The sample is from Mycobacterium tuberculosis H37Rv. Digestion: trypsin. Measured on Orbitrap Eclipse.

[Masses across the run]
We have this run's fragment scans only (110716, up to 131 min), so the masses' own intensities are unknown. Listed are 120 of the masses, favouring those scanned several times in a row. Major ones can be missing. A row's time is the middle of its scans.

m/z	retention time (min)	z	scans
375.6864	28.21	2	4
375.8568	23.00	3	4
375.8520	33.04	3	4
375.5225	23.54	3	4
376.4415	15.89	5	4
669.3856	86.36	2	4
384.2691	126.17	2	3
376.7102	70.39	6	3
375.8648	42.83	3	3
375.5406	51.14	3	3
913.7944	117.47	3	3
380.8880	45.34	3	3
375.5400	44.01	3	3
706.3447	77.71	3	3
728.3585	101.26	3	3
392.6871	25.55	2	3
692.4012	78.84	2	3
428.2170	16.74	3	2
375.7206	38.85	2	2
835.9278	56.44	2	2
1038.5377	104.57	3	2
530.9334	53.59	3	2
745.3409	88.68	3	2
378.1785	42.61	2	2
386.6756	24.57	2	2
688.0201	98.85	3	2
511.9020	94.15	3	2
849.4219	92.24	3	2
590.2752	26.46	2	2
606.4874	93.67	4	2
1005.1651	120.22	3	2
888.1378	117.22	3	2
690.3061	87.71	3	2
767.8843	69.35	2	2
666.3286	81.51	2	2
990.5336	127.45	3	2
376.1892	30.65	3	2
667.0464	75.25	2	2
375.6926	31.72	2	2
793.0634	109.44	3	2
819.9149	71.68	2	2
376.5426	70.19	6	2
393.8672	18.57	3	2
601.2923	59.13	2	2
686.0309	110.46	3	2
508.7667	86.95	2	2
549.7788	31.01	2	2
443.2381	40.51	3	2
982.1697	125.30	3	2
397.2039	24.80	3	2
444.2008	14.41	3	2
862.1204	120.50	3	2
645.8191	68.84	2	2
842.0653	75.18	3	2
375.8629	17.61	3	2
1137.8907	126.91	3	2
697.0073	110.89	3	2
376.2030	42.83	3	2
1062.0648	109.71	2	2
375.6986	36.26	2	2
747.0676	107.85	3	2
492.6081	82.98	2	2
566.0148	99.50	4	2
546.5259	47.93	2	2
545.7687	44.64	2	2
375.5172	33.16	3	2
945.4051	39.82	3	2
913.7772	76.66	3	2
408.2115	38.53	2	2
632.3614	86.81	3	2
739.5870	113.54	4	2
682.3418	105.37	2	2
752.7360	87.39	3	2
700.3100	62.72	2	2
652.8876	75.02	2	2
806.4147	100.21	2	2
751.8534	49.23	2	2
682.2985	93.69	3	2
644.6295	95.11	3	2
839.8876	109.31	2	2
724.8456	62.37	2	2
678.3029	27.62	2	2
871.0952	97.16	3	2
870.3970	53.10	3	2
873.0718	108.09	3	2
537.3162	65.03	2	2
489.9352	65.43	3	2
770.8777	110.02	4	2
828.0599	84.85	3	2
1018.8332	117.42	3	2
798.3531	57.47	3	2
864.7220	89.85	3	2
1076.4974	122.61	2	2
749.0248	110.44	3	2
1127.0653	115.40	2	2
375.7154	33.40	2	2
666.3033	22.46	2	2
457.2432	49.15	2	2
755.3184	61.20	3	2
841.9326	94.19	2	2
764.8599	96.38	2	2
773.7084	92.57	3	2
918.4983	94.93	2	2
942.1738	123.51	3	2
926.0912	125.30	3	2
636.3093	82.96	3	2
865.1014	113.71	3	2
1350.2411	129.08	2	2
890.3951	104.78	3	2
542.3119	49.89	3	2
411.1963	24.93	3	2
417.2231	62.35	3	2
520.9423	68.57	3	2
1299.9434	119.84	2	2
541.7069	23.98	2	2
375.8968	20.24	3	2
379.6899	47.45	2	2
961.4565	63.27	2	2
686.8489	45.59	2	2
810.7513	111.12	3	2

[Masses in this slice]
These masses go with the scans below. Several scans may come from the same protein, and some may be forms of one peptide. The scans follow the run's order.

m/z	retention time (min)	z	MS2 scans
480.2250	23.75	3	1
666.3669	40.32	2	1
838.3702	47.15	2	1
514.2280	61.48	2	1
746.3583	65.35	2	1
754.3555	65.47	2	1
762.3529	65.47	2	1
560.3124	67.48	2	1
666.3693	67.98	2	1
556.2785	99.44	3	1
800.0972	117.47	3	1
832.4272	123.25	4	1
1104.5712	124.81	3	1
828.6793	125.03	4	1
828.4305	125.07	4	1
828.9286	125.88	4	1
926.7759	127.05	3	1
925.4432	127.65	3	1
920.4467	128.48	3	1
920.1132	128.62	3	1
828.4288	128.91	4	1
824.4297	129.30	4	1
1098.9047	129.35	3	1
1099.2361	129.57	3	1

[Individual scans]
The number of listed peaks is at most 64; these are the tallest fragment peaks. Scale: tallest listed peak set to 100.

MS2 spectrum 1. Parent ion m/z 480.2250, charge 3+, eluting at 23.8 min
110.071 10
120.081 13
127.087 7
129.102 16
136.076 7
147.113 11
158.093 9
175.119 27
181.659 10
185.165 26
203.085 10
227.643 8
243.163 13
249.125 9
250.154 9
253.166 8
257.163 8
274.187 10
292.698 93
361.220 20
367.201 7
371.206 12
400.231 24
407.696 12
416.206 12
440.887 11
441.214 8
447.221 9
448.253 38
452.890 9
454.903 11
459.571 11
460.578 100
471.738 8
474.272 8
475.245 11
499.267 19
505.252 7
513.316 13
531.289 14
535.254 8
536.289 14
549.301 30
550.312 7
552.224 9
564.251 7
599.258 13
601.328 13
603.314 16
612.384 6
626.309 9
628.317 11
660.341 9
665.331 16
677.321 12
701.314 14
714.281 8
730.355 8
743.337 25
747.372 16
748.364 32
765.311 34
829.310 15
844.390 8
Likeliest peptide: LRNDEDM[Oxidation]TSSVR (confidence 99%)
From: Conserved protein (Rv1593c, O06597)
Marked peaks: b2-NH3++ at 127.087, y1-NH3 at 158.093, y1 at 175.119, b2-NH3 at 253.166, y2-NH3 at 257.163, y2 at 274.187, y3 at 361.220, y4 at 448.253, b4 at 499.267, y5-H2O at 531.289, y5 at 549.301, b5 at 628.317, b6 at 743.337

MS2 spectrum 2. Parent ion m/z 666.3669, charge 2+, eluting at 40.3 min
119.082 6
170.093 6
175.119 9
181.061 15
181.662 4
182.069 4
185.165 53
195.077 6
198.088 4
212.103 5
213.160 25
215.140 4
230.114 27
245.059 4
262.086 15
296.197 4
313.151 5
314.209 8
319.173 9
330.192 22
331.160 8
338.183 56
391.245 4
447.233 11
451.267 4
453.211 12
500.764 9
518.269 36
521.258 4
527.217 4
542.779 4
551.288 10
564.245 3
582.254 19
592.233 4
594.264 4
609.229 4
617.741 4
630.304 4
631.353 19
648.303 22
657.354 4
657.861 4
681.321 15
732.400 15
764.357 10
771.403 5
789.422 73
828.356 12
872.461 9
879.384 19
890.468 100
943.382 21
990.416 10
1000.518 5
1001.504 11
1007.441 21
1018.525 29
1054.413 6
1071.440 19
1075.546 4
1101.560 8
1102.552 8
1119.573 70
Likeliest peptide: VITQTGTIAQSGR (confidence 99%)
From: Conserved protein (Rv1593c, O06597)
Marked peaks: y1 at 175.119, a2 at 185.165, int TQ-H2O at 212.103, b2 at 213.160, int IT at 215.140, int TQ at 230.114, b3-H2O at 296.197, int TQT-H2O at 313.151, b3 at 314.209, y3 at 319.173, int TQT at 331.160, y4 at 447.233, y10-H2O++ at 500.764, y5 at 518.269, y11-H2O++ at 551.288, y6 at 631.353, parent-NH3++ at 657.861, y7 at 732.400, y8 at 789.422, y9-H2O at 872.461, y9 at 890.468, y10-H2O at 1000.518, y10-NH3 at 1001.504, y10 at 1018.525, y11-H2O at 1101.560, y11-NH3 at 1102.552, y11 at 1119.573
Likely interfering peptide: NM[Oxidation]QDM[Oxidation]VEDYR [z=2] - b2 at 262.086, y2 at 338.183, y3 at 453.211, y4 at 582.254, y5 at 681.321, y6 at 828.356, y7 at 943.382, y8 at 1071.440

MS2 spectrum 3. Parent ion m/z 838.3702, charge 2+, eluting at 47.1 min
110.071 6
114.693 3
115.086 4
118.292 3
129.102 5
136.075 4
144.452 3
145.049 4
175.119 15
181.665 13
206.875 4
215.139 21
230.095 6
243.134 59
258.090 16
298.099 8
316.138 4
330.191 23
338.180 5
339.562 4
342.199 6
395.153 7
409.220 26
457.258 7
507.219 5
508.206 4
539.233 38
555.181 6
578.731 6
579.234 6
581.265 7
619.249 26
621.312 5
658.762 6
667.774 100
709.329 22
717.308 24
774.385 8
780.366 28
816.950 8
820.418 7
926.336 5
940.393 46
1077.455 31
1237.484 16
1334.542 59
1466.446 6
Likeliest peptide: IEVPC[Carbamidomethyl]HC[Carbamidomethyl]AGAGDAYR (confidence 99%)
From: Metallothionein (mymT, P9WK09)
Marked peaks: Imm-H at 110.071, Imm-Y at 136.075, y1 at 175.119, a2 at 215.139, int PC[Carbamidomethyl]-CO at 230.095, b2 at 243.134, int PC[Carbamidomethyl] at 258.090, int C[Carbamidomethyl]H at 298.099, y2 at 338.180, b3 at 342.199, int PC[Carbamidomethyl]H at 395.153, y3 at 409.220, y4-NH3 at 507.219, y10++ at 539.233, int PC[Carbamidomethyl]HC[Carbamidomethyl] at 555.181, y5 at 581.265, y11++ at 619.249, y12-H2O++ at 658.762, y12++ at 667.774, y7 at 709.329, y13++ at 717.308, y8 at 780.366, y9 at 940.393, y10 at 1077.455, y11 at 1237.484, y12 at 1334.542

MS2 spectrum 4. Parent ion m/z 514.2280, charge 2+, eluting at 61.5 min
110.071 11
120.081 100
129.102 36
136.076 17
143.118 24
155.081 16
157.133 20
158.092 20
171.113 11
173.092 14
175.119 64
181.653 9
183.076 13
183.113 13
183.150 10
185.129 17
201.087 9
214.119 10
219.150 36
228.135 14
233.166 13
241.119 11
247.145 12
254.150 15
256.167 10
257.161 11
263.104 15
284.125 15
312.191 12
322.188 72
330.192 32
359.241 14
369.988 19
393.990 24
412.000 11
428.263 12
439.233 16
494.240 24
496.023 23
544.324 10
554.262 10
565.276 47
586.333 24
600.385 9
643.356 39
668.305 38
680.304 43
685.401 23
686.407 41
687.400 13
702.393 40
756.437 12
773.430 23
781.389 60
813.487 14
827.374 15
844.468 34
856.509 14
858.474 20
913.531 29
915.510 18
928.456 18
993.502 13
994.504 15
Likeliest peptide: EAFDAGDFR (confidence 99%)
From: Linear primary-alkylsulfatase (Rv3762c, O69728)
Marked peaks: Imm-F at 120.081, y1-NH3 at 158.092, a2 at 173.092, y1 at 175.119, b2-H2O at 183.076, b2 at 201.087, y2 at 322.188, y4 at 494.240, y5 at 565.276, y6 at 680.304, y7 at 827.374
Likely interfering peptide: VFLNDYTR [z=2] - b2 at 247.145, y3 at 439.233, y4 at 554.262, y5 at 668.305, y6 at 781.389, y7 at 928.456

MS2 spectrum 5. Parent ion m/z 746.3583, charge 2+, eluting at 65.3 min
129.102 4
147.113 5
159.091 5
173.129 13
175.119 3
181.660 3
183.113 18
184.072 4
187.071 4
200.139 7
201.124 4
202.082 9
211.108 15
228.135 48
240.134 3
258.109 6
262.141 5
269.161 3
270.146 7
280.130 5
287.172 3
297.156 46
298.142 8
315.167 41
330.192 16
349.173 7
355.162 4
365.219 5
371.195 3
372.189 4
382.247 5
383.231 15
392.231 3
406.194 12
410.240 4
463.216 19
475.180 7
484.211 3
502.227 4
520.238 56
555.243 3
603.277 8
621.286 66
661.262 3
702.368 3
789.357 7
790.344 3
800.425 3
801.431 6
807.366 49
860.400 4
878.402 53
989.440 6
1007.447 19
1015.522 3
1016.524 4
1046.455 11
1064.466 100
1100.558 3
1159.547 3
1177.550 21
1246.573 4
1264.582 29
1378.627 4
Likeliest peptide: LNSLGEAWTGGGSDK (confidence 99%)
From: PPE family immunomodulator PPE68 (PPE68, P9WHW9)
Marked peaks: y1-H2O at 129.102, y1 at 147.113, Imm-W at 159.091, int SL-CO at 173.129, int SL-H2O at 183.113, int NS-H2O at 184.072, int GE at 187.071, a2 at 200.139, int SL at 201.124, int NS at 202.082, b2-NH3 at 211.108, b2 at 228.135, int GEA at 258.109, y2 at 262.141, a3 at 287.172, b3-H2O at 297.156, b3-NH3 at 298.142, b3 at 315.167, y3 at 349.173, int LGEA at 371.195, int NSLG at 372.189, y4 at 406.194, b4-H2O at 410.240, y5 at 463.216, y6-H2O at 502.227, y6 at 520.238, y7-H2O at 603.277, y7 at 621.286, y8-H2O at 789.357, y8-NH3 at 790.344, y8 at 807.366, y9-H2O at 860.400, y9 at 878.402, y10-H2O at 989.440, y10 at 1007.447, y11-H2O at 1046.455, y11 at 1064.466, y12-H2O at 1159.547, y12 at 1177.550, y13-H2O at 1246.573, y13 at 1264.582, y14 at 1378.627

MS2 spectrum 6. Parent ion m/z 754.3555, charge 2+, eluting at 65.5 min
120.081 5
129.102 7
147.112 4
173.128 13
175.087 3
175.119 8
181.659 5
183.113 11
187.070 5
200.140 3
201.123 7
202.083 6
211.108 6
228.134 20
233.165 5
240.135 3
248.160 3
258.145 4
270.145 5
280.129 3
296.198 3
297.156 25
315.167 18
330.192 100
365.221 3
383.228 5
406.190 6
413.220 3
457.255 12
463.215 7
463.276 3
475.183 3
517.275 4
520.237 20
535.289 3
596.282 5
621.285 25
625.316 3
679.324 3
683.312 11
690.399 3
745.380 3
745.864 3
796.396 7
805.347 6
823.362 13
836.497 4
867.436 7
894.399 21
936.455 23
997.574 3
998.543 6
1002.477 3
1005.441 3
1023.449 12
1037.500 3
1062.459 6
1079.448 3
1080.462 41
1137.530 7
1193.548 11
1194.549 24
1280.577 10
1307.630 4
Compared with scan 5, the neutral mass is about 15.99 Da heavier. The peaks in common include that scan's b2, b3, y1, y4, y5, y6 and y7. Shifted by that mass: scan 5's y8 to 823.362, y9 to 894.399, y10 to 1023.449, y11 to 1080.462, y12 to 1193.548.
Likeliest peptide: LNSLGEAW[Oxidation]TGGGSDK (confidence 90%)
From: PPE family immunomodulator PPE68 (PPE68, P9WHW9)
Marked peaks: y1-H2O at 129.102, y1 at 147.112, int SL-CO at 173.128, int SL-H2O at 183.113, int GE at 187.070, a2 at 200.140, int SL at 201.123, int NS at 202.083, b2-NH3 at 211.108, b2 at 228.134, int SLG-H2O at 240.135, int SLG at 258.145, b3-H2O at 297.156, b3 at 315.167, y4 at 406.190, y5 at 463.215, y6 at 520.237, y7 at 621.285, y8-H2O at 805.347, y8 at 823.362, y9 at 894.399, y10-H2O at 1005.441, y10 at 1023.449, y11-H2O at 1062.459, y11 at 1080.462, y12 at 1193.548, y13 at 1280.577

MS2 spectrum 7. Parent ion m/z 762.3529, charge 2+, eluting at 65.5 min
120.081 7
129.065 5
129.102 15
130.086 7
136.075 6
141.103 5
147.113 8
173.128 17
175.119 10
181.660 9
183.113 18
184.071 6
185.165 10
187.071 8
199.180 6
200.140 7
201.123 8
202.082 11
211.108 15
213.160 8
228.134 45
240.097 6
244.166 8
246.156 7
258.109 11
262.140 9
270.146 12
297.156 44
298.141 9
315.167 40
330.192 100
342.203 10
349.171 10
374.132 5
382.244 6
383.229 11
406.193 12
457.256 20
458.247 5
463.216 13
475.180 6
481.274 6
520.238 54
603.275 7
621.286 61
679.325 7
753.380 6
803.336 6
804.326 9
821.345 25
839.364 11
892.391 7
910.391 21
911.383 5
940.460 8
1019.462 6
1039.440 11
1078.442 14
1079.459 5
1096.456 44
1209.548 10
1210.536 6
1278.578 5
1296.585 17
Against scan 5, this peptide measures about 31.99 Da heavier. The peaks in common include that scan's b3, y1, y2, y3, y4, y5, y6 and y7. Moved by the same mass: that scan's y8 to 839.364, y9 to 910.391, y10 to 1039.440, y11 to 1096.456, y12 to 1209.548.
Likeliest peptide: LNSLGEAW[Dioxidation]TGGGSDK (confidence 90%)
From: PPE family immunomodulator PPE68 (PPE68, P9WHW9)
Marked peaks: y1-H2O at 129.102, y1-NH3 at 130.086, y1 at 147.113, int SL-CO at 173.128, int SL-H2O at 183.113, int NS-H2O at 184.071, int GE at 187.071, a2 at 200.140, int SL at 201.123, int NS at 202.082, b2-NH3 at 211.108, b2 at 228.134, int GEA-H2O at 240.097, int GEA at 258.109, y2 at 262.140, b3-H2O at 297.156, b3-NH3 at 298.141, b3 at 315.167, y3 at 349.171, y4 at 406.193, y5 at 463.216, y6 at 520.238, y7-H2O at 603.275, y7 at 621.286, y8-H2O at 821.345, y8 at 839.364, y9-H2O at 892.391, y9 at 910.391, y10 at 1039.440, y11-H2O at 1078.442, y11 at 1096.456, y12 at 1209.548, y13 at 1296.585

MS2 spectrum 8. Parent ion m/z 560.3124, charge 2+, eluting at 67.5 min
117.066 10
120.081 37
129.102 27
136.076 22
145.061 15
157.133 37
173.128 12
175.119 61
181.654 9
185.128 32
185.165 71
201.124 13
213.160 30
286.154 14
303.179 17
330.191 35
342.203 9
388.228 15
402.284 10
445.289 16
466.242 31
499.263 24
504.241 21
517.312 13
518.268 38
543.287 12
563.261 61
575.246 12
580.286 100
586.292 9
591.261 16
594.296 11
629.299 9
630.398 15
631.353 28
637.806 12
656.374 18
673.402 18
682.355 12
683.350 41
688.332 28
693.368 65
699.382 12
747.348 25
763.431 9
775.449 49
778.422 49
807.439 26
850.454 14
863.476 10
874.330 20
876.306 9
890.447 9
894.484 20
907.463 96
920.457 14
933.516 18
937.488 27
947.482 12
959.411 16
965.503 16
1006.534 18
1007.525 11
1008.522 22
Likeliest peptide: IVEFLSQQR (confidence 99%)
From: Linear primary-alkylsulfatase (Rv3762c, O69728)
Marked peaks: Imm-F at 120.081, y1 at 175.119, a2 at 185.165, b2 at 213.160, y2-NH3 at 286.154, y2 at 303.179, b3 at 342.203, y4 at 518.268, y5 at 631.353, y6 at 778.422, y7 at 907.463, y8 at 1006.534
Likely interfering peptide: APYENLM[Oxidation]VPSPSM[Oxidation]GR [z=3] - y5 at 563.261, b5 at 575.246, b6 at 688.332, y7 at 747.348

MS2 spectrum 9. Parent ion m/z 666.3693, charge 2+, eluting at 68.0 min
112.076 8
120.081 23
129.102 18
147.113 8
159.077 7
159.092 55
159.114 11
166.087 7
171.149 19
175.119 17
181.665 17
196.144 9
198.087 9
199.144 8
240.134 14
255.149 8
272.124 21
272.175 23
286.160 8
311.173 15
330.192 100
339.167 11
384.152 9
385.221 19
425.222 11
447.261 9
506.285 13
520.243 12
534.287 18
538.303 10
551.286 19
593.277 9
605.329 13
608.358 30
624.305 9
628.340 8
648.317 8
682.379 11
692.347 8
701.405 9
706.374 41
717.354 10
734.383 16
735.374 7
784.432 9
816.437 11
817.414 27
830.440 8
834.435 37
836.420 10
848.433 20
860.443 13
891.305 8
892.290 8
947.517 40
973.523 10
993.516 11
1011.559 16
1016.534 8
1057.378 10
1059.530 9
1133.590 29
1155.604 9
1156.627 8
Likeliest peptide: VVWLQTASTQAK (confidence 99%)
From: PPE family immunomodulator PPE68 (PPE68, P9WHW9)
Marked peaks: y1-H2O at 129.102, y1 at 147.113, Imm-W at 159.092, a2 at 171.149, b2 at 199.144, b3 at 385.221, y4 at 447.261, y5 at 534.287, y6 at 605.329, b5-H2O at 608.358, y7 at 706.374, y8-H2O at 816.437, y8-NH3 at 817.414, y8 at 834.435, y9 at 947.517, y10 at 1133.590

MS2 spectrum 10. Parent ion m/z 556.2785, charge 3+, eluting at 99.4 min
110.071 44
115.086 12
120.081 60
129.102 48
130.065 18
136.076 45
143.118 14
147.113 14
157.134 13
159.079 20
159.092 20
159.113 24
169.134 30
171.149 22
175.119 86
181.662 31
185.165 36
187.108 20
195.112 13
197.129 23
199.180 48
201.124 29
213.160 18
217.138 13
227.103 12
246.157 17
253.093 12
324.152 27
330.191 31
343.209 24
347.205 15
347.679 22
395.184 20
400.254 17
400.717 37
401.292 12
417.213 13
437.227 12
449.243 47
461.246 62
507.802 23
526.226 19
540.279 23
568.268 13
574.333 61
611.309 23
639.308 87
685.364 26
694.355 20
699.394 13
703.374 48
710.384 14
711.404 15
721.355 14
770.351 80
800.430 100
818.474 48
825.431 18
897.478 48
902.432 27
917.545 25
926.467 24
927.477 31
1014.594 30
Likeliest peptide: MLWHAMPPELNTAR (confidence 99%)
From: PPE family immunomodulator PPE68 (PPE68, P9WHW9)
Marked peaks: Imm-H at 110.071, Imm-W at 159.092, y1 at 175.119, int PP at 195.112, a2 at 217.138, int PE at 227.103, y2 at 246.157, y3 at 347.205, int WHA at 395.184, y7++ at 400.717, int LWH at 437.227, y8++ at 449.243, y4 at 461.246, int WHAM at 526.226, a4 at 540.279, b4 at 568.268, y5 at 574.333, a5 at 611.309, b5 at 639.308, y6-H2O at 685.364, y6 at 703.374, b6 at 770.351, y7 at 800.430, y8 at 897.478

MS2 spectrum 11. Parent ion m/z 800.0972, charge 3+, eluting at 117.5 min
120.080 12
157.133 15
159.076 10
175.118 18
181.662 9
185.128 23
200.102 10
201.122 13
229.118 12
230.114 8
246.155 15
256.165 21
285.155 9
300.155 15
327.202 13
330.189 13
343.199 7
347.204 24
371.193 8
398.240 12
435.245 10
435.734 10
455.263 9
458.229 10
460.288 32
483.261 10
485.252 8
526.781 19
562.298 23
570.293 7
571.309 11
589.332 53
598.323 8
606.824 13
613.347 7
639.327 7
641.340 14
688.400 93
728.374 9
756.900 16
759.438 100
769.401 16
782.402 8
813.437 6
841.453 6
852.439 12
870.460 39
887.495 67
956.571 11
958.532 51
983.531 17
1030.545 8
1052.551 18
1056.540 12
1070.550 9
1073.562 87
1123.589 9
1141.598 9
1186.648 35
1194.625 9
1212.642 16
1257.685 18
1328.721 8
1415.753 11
Likeliest peptide: LAAAAGWQTLSAALDAQAVELTAR (confidence 99%)
From: PPE family immunomodulator PPE68 (PPE68, P9WHW9)
Marked peaks: a2 at 157.133, int SA at 159.076, y1 at 175.118, b2 at 185.128, int AQ at 200.102, int LS at 201.122, int LD at 229.118, int QT at 230.114, y2 at 246.155, b3 at 256.165, int AAAA at 285.155, int ALD at 300.155, b4 at 327.202, int QTL at 343.199, y3 at 347.204, int AALD at 371.193, b5 at 398.240, y8-H2O++ at 435.245, y8-NH3++ at 435.734, b6 at 455.263, y4 at 460.288, y5 at 589.332, a7 at 613.347, b7 at 641.340, y6 at 688.400, y7 at 759.438, b8 at 769.401, b9-H2O at 852.439, b9 at 870.460, y8 at 887.495, y9 at 958.532, b10 at 983.531, b11-H2O at 1052.551, y10-NH3 at 1056.540, b11 at 1070.550, y10 at 1073.562, b12-H2O at 1123.589, b12 at 1141.598, y11 at 1186.648, b13-H2O at 1194.625, b13 at 1212.642, y12 at 1257.685, y13 at 1328.721, y14 at 1415.753

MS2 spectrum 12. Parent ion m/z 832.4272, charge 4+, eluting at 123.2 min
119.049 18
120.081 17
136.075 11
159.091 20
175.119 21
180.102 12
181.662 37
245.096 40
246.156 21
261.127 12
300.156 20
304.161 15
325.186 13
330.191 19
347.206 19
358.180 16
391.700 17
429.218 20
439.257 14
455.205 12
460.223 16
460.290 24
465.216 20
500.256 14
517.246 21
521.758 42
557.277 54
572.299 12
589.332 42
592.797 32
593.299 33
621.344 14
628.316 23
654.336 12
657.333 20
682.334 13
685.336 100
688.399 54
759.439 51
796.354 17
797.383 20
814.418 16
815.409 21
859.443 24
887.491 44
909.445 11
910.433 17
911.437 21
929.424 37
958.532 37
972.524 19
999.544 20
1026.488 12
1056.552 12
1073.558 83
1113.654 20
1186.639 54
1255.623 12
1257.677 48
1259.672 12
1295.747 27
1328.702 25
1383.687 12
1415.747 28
Relative to scan 11, the neutral mass is about 928.41 Da heavier. Shared peaks include scan 11's y7, y8, y9, y10, y11, y12, y13 and y14. Moved by the same mass: scan 11's b4 to 1255.623 (b14 here), b6 to 1383.687 (b16 here).
Likeliest peptide: LM[Oxidation]AGAGPAPM[Oxidation]LAAAAGWQTLSAALDAQAVELTAR (confidence 99%)
From: PPE family immunomodulator PPE68 (PPE68, P9WHW9)
Marked peaks: Imm-W at 159.091, y1 at 175.119, int PM[Oxidation] at 245.096, y2 at 246.156, b2 at 261.127, int ALD at 300.156, b4-CH4SO at 325.186, y3 at 347.206, int PM[Oxidation]L at 358.180, int APM[Oxidation]L at 429.218, b5 at 460.223, y4 at 460.290, int PM[Oxidation]LAA at 500.256, b6 at 517.246, y5-NH3 at 572.299, y5 at 589.332, b8 at 685.336, y6 at 688.399, y7 at 759.439, y8 at 887.491, b10 at 929.424, y9 at 958.532, y18++ at 972.524, y10 at 1073.558, y11 at 1186.639, b14 at 1255.623, y12 at 1257.677, y13 at 1328.702, b16 at 1383.687, y14 at 1415.747

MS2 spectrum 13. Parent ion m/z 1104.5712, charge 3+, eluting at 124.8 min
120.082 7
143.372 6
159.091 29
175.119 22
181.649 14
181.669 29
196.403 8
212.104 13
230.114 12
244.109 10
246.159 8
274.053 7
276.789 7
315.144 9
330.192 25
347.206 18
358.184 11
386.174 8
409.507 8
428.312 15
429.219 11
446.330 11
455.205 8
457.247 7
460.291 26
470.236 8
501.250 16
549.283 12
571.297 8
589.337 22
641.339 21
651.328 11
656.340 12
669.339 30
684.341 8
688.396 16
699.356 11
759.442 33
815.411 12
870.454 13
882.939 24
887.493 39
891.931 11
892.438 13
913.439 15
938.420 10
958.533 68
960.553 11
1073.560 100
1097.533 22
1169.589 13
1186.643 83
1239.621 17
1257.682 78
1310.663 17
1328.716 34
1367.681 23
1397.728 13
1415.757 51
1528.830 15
Likeliest peptide: LMAGAGPAPM[Oxidation]LAAAAGWQTLSAALDAQAVELTAR as its M+1 isotope (confidence 98%)
From: PPE family immunomodulator PPE68 (PPE68, P9WHW9)
Marked peaks: Imm-W at 159.091, y1 at 175.119, int QT-H2O at 212.104, int QT at 230.114, int GW at 244.109, y2 at 246.159, int WQ at 315.144, y3 at 347.206, int APM[Oxidation]L at 429.219, y4 at 460.291, b6 at 501.250, y5 at 589.337, b8-H2O at 651.328, y13-NH3++ at 656.340, b8 at 669.339, y6 at 688.396, y7 at 759.442, y8 at 887.493, b10 at 913.439, y9 at 958.533, y10 at 1073.560, b12 at 1097.533, y11 at 1186.643, b14 at 1239.621, y12 at 1257.682, b15 at 1310.663, y13 at 1328.716, b16 at 1367.681, y14-H2O at 1397.728, y14 at 1415.757, y15 at 1528.830

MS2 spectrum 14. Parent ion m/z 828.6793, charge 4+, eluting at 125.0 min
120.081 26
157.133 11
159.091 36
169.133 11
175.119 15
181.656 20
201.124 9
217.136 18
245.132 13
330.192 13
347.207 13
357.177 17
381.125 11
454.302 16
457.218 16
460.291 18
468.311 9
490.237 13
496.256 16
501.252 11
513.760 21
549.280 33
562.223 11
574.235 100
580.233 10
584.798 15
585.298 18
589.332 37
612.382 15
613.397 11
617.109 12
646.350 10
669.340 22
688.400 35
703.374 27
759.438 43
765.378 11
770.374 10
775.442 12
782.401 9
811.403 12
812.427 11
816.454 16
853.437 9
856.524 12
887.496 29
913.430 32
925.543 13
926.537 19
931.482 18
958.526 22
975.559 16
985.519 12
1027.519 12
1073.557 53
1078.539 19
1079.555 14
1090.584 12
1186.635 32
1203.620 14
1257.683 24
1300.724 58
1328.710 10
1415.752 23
Likeliest peptide: LMAGAGPAPM[Oxidation]LAAAAGWQTLSAALDAQAVELTAR as its M+1 isotope (confidence 98%)
From: PPE family immunomodulator PPE68 (PPE68, P9WHW9)
Marked peaks: Imm-W at 159.091, y1 at 175.119, int LS at 201.124, a2 at 217.136, b2 at 245.132, y3 at 347.207, y4 at 460.291, b6 at 501.252, y5 at 589.332, b8 at 669.340, y6 at 688.400, y7 at 759.438, parent-CH4SO++++ at 812.427, y8 at 887.496, b10 at 913.430, y9 at 958.526, y10 at 1073.557, y11 at 1186.635, y12 at 1257.683, y13 at 1328.710, y14 at 1415.752

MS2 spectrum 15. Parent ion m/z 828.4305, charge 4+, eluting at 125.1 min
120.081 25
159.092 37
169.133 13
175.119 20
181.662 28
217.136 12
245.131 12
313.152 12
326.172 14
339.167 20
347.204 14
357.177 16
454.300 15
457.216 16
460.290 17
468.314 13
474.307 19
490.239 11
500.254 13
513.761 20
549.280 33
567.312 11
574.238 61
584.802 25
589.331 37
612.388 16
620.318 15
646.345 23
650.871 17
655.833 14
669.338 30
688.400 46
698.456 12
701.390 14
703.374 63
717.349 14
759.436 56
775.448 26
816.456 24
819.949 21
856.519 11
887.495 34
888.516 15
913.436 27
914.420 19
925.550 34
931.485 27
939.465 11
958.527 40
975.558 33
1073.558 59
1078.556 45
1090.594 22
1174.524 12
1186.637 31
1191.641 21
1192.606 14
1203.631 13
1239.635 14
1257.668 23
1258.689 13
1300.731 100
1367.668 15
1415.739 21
Against scan 12, this peptide measures about 15.99 Da lighter. The peaks in common include scan 12's y6, y7, y8, y9, y10, y11, y12 and y14. Shifted by that mass: that scan's b8 to 669.338, b10 to 913.436, b14 to 1239.635.
Likeliest peptide: LMAGAGPAPM[Oxidation]LAAAAGWQTLSAALDAQAVELTAR (confidence 99%)
From: PPE family immunomodulator PPE68 (PPE68, P9WHW9)
Marked peaks: Imm-W at 159.092, y1 at 175.119, a2 at 217.136, b2 at 245.131, y3 at 347.204, y4 at 460.290, int PM[Oxidation]LAA at 500.254, y5 at 589.331, b8 at 669.338, y6 at 688.400, y7 at 759.436, y8 at 887.495, b10 at 913.436, y9 at 958.527, y10 at 1073.558, y11 at 1186.637, b14 at 1239.635, y12 at 1257.668, b16 at 1367.668, y14 at 1415.739

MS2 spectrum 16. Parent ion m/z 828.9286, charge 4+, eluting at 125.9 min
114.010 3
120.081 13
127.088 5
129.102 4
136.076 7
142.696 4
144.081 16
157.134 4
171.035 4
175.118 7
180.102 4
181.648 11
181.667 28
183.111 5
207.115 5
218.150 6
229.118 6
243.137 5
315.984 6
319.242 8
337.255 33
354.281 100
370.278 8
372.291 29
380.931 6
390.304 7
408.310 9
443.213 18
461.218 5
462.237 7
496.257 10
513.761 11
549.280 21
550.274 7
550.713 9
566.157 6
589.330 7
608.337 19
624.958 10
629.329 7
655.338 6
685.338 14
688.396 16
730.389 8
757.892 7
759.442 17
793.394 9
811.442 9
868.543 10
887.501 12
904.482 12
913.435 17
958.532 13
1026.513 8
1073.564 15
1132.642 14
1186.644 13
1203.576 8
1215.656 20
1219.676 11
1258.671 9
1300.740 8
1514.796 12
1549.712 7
Likeliest peptide: LM[Oxidation]AGAGPAPMLAAAAGWQTLSAALDAQAVELTAR as its M+2 isotope (confidence 80%); else LMAGAGPAPM[Oxidation]LAAAAGWQTLSAALDAQAVELTAR as its M+2 isotope (confidence 5%); else another sequence or form (confidence 15%)
Localization is not certain.
From: PPE family immunomodulator PPE68 (PPE68, P9WHW9)
Marked peaks for the first candidate: y1 at 175.118, y5 at 589.330, b8 at 685.338, y6 at 688.396, y7 at 759.442, y8 at 887.501, b10 at 913.435, y9 at 958.532, b11 at 1026.513, y10 at 1073.564, y11 at 1186.644

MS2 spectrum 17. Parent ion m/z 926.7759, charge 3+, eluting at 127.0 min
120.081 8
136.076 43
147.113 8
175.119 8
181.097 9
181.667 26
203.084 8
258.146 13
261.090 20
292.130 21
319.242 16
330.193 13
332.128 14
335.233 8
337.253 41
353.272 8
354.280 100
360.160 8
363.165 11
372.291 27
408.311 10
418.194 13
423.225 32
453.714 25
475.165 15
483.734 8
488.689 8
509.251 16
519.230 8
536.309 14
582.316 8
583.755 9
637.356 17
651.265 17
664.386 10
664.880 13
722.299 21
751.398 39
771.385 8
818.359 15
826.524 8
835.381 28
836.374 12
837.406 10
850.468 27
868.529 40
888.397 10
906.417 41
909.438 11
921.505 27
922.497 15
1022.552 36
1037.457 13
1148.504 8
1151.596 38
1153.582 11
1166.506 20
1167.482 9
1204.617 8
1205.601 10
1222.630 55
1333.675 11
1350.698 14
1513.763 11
Likeliest peptide: M[Oxidation]W[Trp->Kynurenin]NQAALAMEVYQAETAVNTLFEK (confidence 85%); else another sequence or form (confidence 15%)
From: PPE family immunomodulator PPE68 (PPE68, P9WHW9)
Marked peaks: Imm-F at 120.081, Imm-Y at 136.076, y1 at 147.113, int AM at 203.084, y2-H2O at 258.146, int ME at 261.090, int YQ at 292.130, int AME at 332.128, int MEV at 360.160, int YQA at 363.165, y3 at 423.225, y4 at 536.309, y5 at 637.356, b5 at 651.265, b6 at 722.299, y6 at 751.398, b7-CH4SO at 771.385, b7-NH3 at 818.359, b7 at 835.381, y7 at 850.468, b8-H2O at 888.397, b8 at 906.417, y8 at 921.505, y9 at 1022.552, b9 at 1037.457, y10 at 1151.596, b10 at 1166.506, y11-H2O at 1204.617, y11-NH3 at 1205.601, y11 at 1222.630, y12-NH3 at 1333.675, y12 at 1350.698, y13 at 1513.763

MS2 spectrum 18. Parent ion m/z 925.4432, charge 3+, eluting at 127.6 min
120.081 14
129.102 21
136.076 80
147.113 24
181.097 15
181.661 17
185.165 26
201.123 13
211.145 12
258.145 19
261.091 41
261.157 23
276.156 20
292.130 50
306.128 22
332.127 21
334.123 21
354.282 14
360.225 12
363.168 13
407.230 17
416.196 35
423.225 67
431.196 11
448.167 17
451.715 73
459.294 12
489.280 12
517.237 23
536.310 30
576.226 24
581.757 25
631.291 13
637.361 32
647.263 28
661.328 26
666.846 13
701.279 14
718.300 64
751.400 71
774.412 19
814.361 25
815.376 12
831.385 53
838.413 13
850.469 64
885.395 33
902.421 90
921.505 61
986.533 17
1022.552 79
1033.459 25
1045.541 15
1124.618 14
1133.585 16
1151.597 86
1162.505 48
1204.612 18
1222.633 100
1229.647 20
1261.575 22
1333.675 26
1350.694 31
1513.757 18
Compared with scan 17, this peptide measures about 4.00 Da lighter. Recurring here: that scan's y6, y7, y8, y9, y10, y11, y12 and y13. Shifted by that mass: scan 17's b5 to 647.263, b6 to 718.300, b7 to 831.385, b8 to 902.421, b9 to 1033.459.
Likeliest peptide: M[Oxidation]WNQAALAMEVYQAETAVNTLFEK (confidence 99%)
From: PPE family immunomodulator PPE68 (PPE68, P9WHW9)
Marked peaks: Imm-F at 120.081, y1-H2O at 129.102, Imm-Y at 136.076, y1 at 147.113, y2-H2O at 258.145, int ME at 261.091, y2 at 276.156, int YQ at 292.130, a2 at 306.128, int AME at 332.127, b2 at 334.123, int YQA at 363.168, y3 at 423.225, int AMEV at 431.196, b3 at 448.167, y4 at 536.310, b4 at 576.226, y5 at 637.361, b5 at 647.263, y12-H2O++ at 666.846, b6-NH3 at 701.279, b6 at 718.300, y6 at 751.400, b7-NH3 at 814.361, b7 at 831.385, y7 at 850.469, b8-NH3 at 885.395, b8 at 902.421, y8 at 921.505, y9 at 1022.552, b9 at 1033.459, y10-H2O at 1133.585, y10 at 1151.597, b10 at 1162.505, y11 at 1222.633, b11 at 1261.575, y12-NH3 at 1333.675, y12 at 1350.694, y13 at 1513.757

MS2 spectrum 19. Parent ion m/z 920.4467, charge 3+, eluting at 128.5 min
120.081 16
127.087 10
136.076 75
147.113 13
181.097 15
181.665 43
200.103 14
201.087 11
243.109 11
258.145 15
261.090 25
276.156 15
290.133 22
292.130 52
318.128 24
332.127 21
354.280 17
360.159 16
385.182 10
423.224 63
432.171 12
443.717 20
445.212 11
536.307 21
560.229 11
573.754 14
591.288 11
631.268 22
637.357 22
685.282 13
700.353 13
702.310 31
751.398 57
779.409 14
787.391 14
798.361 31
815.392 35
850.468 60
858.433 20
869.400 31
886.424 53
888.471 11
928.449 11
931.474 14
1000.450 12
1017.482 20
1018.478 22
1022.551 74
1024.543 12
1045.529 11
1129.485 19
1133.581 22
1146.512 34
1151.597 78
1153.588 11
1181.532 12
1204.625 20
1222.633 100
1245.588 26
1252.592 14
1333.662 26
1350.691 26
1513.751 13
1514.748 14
Likeliest peptide: MWNQAALAMEVYQAETAVNTLFEK as its M+1 isotope (confidence 99%)
From: PPE family immunomodulator PPE68 (PPE68, P9WHW9)
Marked peaks: Imm-F at 120.081, Imm-Y at 136.076, y1 at 147.113, int QA at 200.103, int AE at 201.087, int NQ at 243.109, y2-H2O at 258.145, int ME at 261.090, y2 at 276.156, a2 at 290.133, int YQ at 292.130, b2 at 318.128, int AME at 332.127, int MEV at 360.159, int NQAA at 385.182, y3 at 423.224, b3 at 432.171, int LAME at 445.212, y4 at 536.307, b4 at 560.229, b5 at 631.268, y5 at 637.357, b6-NH3 at 685.282, b6 at 702.310, y6 at 751.398, a7 at 787.391, b7-NH3 at 798.361, b7 at 815.392, y7 at 850.468, a8 at 858.433, b8-NH3 at 869.400, b8 at 886.424, y16-NH3++ at 928.449, b9-NH3 at 1000.450, y9 at 1022.551, b10-NH3 at 1129.485, y10-H2O at 1133.581, b10 at 1146.512, y10 at 1151.597, y11-H2O at 1204.625, y11 at 1222.633, b11 at 1245.588, y12-NH3 at 1333.662, y12 at 1350.691, y13 at 1513.751, y13 M+1 at 1514.748

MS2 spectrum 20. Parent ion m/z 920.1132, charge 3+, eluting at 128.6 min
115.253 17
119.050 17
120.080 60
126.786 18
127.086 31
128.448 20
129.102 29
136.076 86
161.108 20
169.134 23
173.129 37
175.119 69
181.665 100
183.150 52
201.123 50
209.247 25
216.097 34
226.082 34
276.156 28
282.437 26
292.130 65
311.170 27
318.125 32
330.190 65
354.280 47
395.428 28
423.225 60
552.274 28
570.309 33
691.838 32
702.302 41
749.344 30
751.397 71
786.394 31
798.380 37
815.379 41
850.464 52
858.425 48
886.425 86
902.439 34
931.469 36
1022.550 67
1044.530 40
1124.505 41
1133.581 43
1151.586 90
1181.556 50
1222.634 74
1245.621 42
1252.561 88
Relative to scan 18, this peptide measures about 15.99 Da lighter. Recurring here: scan 18's y2, y3, y6, y7, y9, y10 and y11. Shifted by that mass: that scan's b2 to 318.125, b6 to 702.302, b7 to 815.379, b8 to 886.425.
Likeliest peptide: MWNQAALAMEVYQAETAVNTLFEK (confidence 90%)
From: PPE family immunomodulator PPE68 (PPE68, P9WHW9)
Marked peaks: Imm-F at 120.080, y1-H2O at 129.102, Imm-Y at 136.076, y2 at 276.156, b2 at 318.125, y3 at 423.225, b6 at 702.302, y6 at 751.397, b7 at 815.379, y7 at 850.464, a8 at 858.425, b8 at 886.425, y9 at 1022.550, y10-H2O at 1133.581, y10 at 1151.586, y11 at 1222.634

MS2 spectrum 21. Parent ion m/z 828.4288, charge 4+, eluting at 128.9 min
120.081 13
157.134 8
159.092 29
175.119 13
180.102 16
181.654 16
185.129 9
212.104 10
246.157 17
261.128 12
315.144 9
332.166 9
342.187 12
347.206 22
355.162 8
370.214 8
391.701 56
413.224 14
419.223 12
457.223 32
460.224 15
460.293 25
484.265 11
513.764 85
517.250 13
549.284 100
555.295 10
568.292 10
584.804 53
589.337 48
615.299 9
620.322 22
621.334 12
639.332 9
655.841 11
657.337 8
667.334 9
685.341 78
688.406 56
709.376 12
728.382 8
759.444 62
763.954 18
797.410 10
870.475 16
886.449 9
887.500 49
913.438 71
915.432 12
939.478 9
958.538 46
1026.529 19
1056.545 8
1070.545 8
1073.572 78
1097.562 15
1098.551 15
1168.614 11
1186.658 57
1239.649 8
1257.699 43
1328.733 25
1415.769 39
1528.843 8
Same precursor as scan 15, but 4 min later. A modification may sit on another residue here, which would move the fragments between the two sites. Shared peaks include scan 15's y5, y6, y7, y8, y9, y10, y11 and y14.
Likeliest peptide: LM[Oxidation]AGAGPAPMLAAAAGWQTLSAALDAQAVELTAR (confidence 99%)
From: PPE family immunomodulator PPE68 (PPE68, P9WHW9)
Marked peaks: int LA-CO at 157.134, Imm-W at 159.092, y1 at 175.119, int LA at 185.129, y2 at 246.157, b2 at 261.128, b3 at 332.166, int PML at 342.187, y3 at 347.206, int AQAV at 370.214, int APML at 413.224, b5 at 460.224, y4 at 460.293, int PMLAA at 484.265, b6 at 517.250, y5 at 589.337, b8-H2O at 667.334, b8 at 685.341, y6 at 688.406, y7 at 759.444, y8-NH3 at 870.475, y8 at 887.500, b10 at 913.438, y9 at 958.538, b11 at 1026.529, y10-NH3 at 1056.545, y10 at 1073.572, b12 at 1097.562, b13 at 1168.614, y11 at 1186.658, b14 at 1239.649, y12 at 1257.699, y13 at 1328.733, y14 at 1415.769, y15 at 1528.843

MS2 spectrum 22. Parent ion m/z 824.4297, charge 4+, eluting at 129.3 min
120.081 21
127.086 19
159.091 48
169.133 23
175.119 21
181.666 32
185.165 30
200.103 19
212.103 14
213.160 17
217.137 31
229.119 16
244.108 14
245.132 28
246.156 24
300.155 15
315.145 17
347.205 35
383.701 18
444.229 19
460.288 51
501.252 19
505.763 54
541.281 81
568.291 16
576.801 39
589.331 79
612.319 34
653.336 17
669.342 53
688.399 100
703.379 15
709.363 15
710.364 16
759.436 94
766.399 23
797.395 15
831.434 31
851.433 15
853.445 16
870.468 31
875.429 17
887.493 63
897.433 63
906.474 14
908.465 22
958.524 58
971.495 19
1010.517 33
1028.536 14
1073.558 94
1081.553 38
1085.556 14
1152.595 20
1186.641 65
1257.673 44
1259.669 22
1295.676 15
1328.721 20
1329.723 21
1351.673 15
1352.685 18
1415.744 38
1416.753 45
Relative to scan 21, the neutral mass is about 16.00 Da lighter. Shared peaks include that scan's y7, y8, y9, y10, y11, y12, y13 and y14. Moved by the same mass: scan 21's b2 to 245.132, b5 to 444.229, b6 to 501.252, b8 to 669.342, b10 to 897.433.
Likeliest peptide: LMAGAGPAPMLAAAAGWQTLSAALDAQAVELTAR (confidence 99%)
From: PPE family immunomodulator PPE68 (PPE68, P9WHW9)
Marked peaks: Imm-W at 159.091, y1 at 175.119, int AQ at 200.103, a2 at 217.137, int LD at 229.119, int GW at 244.108, b2 at 245.132, y2 at 246.156, int ALD at 300.155, int WQ at 315.145, y3 at 347.205, b5 at 444.229, y4 at 460.288, b6 at 501.252, y5 at 589.331, b8 at 669.342, y6 at 688.399, y7 at 759.436, b9 at 766.399, y8-NH3 at 870.468, y8 at 887.493, b10 at 897.433, y9 at 958.524, b11 at 1010.517, y10 at 1073.558, b12 at 1081.553, b13 at 1152.595, y11 at 1186.641, y12 at 1257.673, y13 at 1328.721, y13 M+1 at 1329.723, b16 at 1351.673, b16 M+1 at 1352.685, y14 at 1415.744, y14 M+1 at 1416.753

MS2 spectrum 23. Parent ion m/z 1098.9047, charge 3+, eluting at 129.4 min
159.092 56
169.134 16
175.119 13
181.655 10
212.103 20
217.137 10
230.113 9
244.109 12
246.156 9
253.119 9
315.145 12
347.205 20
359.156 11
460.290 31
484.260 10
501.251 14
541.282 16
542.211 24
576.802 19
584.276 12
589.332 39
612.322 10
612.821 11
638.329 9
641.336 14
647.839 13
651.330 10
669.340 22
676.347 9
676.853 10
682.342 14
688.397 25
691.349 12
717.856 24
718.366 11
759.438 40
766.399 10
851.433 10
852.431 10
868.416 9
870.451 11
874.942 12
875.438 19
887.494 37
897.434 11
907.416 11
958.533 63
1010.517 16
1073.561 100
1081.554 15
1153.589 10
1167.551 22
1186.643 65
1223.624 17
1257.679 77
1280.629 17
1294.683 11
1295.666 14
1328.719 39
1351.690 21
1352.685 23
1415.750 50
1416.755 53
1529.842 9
Same neutral mass as scan 22, in a different charge state and at about the same time. The peaks in common include that scan's y7, y8, y9, y10, y11, y12, y13 and y14.
Likeliest peptide: LMAGAGPAPMLAAAAGWQTLSAALDAQAVELTAR (confidence 99%)
From: PPE family immunomodulator PPE68 (PPE68, P9WHW9)
Marked peaks: Imm-W at 159.092, y1 at 175.119, int QT-H2O at 212.103, a2 at 217.137, int QT at 230.113, int GW at 244.109, y2 at 246.156, int WQ at 315.145, y3 at 347.205, y4 at 460.290, int PMLAA at 484.260, b6 at 501.251, y5 at 589.332, b8-H2O at 651.330, b8 at 669.340, y6 at 688.397, y7 at 759.438, b9 at 766.399, y8 at 887.494, b10 at 897.434, y9 at 958.533, b11 at 1010.517, y10 at 1073.561, b12 at 1081.554, y11 at 1186.643, b14 at 1223.624, y12 at 1257.679, y13 at 1328.719, b16 at 1351.690, b16 M+1 at 1352.685, y14 at 1415.750, y14 M+1 at 1416.755

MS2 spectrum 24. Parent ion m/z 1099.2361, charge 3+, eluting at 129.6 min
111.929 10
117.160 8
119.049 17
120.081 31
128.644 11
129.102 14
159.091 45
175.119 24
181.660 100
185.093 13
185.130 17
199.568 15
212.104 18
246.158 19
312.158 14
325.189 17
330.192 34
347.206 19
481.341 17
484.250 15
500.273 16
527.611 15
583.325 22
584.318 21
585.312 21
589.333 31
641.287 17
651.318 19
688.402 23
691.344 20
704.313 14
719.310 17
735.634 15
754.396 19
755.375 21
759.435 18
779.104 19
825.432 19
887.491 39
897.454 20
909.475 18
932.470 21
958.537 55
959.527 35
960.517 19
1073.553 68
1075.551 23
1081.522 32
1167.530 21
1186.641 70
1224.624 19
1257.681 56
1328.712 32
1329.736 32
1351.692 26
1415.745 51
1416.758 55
Likeliest peptide: LMAGAGPAPMLAAAAGWQTLSAALDAQAVELTAR as its M+1 isotope (confidence 85%); else another sequence or form (confidence 15%)
From: PPE family immunomodulator PPE68 (PPE68, P9WHW9)
Marked peaks: Imm-W at 159.091, y1 at 175.119, int LA at 185.130, y2 at 246.158, y3 at 347.206, y11-NH3++ at 585.312, y5 at 589.333, b8-H2O at 651.318, y6 at 688.402, y7 at 759.435, y8 at 887.491, y9 at 958.537, y10 at 1073.553, y11 at 1186.641, y12 at 1257.681, y13 at 1328.712, b16 at 1351.692, y14 at 1415.745, y14 M+1 at 1416.758

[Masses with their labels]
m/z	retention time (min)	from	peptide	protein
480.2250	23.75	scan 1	LRNDEDM[Oxidation]TSSVR	Conserved protein (O06597)
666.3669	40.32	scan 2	VITQTGTIAQSGR	Conserved protein (O06597)
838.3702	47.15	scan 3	IEVPC[Carbamidomethyl]HC[Carbamidomethyl]AGAGDAYR	mymT
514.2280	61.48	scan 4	EAFDAGDFR	Linear primary-alkylsulfatase (O69728)
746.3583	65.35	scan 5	LNSLGEAWTGGGSDK	PPE68
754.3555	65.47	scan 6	LNSLGEAW[Oxidation]TGGGSDK	PPE68
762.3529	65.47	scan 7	LNSLGEAW[Dioxidation]TGGGSDK	PPE68
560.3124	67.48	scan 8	IVEFLSQQR	Linear primary-alkylsulfatase (O69728)
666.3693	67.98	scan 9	VVWLQTASTQAK	PPE68
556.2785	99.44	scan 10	MLWHAMPPELNTAR	PPE68
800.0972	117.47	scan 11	LAAAAGWQTLSAALDAQAVELTAR	PPE68
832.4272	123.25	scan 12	LM[Oxidation]AGAGPAPM[Oxidation]LAAAAGWQTLSAALDAQAVELTAR	PPE68
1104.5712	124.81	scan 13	LMAGAGPAPM[Oxidation]LAAAAGWQTLSAALDAQAVELTAR as its M+1 isotope	PPE68
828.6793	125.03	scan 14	LMAGAGPAPM[Oxidation]LAAAAGWQTLSAALDAQAVELTAR as its M+1 isotope	PPE68
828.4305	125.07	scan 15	LMAGAGPAPM[Oxidation]LAAAAGWQTLSAALDAQAVELTAR	PPE68
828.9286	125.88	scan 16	LM[Oxidation]AGAGPAPMLAAAAGWQTLSAALDAQAVELTAR as its M+2 isotope (site uncertain)	PPE68
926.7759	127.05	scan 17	M[Oxidation]W[Trp->Kynurenin]NQAALAMEVYQAETAVNTLFEK	PPE68
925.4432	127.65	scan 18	M[Oxidation]WNQAALAMEVYQAETAVNTLFEK	PPE68
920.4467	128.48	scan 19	MWNQAALAMEVYQAETAVNTLFEK as its M+1 isotope	PPE68
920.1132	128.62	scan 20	MWNQAALAMEVYQAETAVNTLFEK	PPE68
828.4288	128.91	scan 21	LM[Oxidation]AGAGPAPMLAAAAGWQTLSAALDAQAVELTAR	PPE68
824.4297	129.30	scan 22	LMAGAGPAPMLAAAAGWQTLSAALDAQAVELTAR	PPE68
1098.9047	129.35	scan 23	LMAGAGPAPMLAAAAGWQTLSAALDAQAVELTAR	PPE68
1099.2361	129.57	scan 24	LMAGAGPAPMLAAAAGWQTLSAALDAQAVELTAR as its M+1 isotope	PPE68

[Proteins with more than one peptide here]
- Scans 1 and 2: 2 peptides of Conserved protein (Rv1593c, O06597). These scans cover residues 54-65 and 193-205 of its 236 residues.
- Scans 4 and 8: 2 peptides of Linear primary-alkylsulfatase (Rv3762c, O69728). These scans cover residues 334-342 and 438-446 of its 626 residues.
- Scans 5, 6, 7, 9, 10, 11, 12, 13, 14, 15, 16, 17, 18, 19, 20, 21, 22, 23 and 24: 6 peptides of PPE family immunomodulator PPE68 (PPE68, P9WHW9). These scans cover residues 1-63, 72-83 and 143-166 of its 368 residues.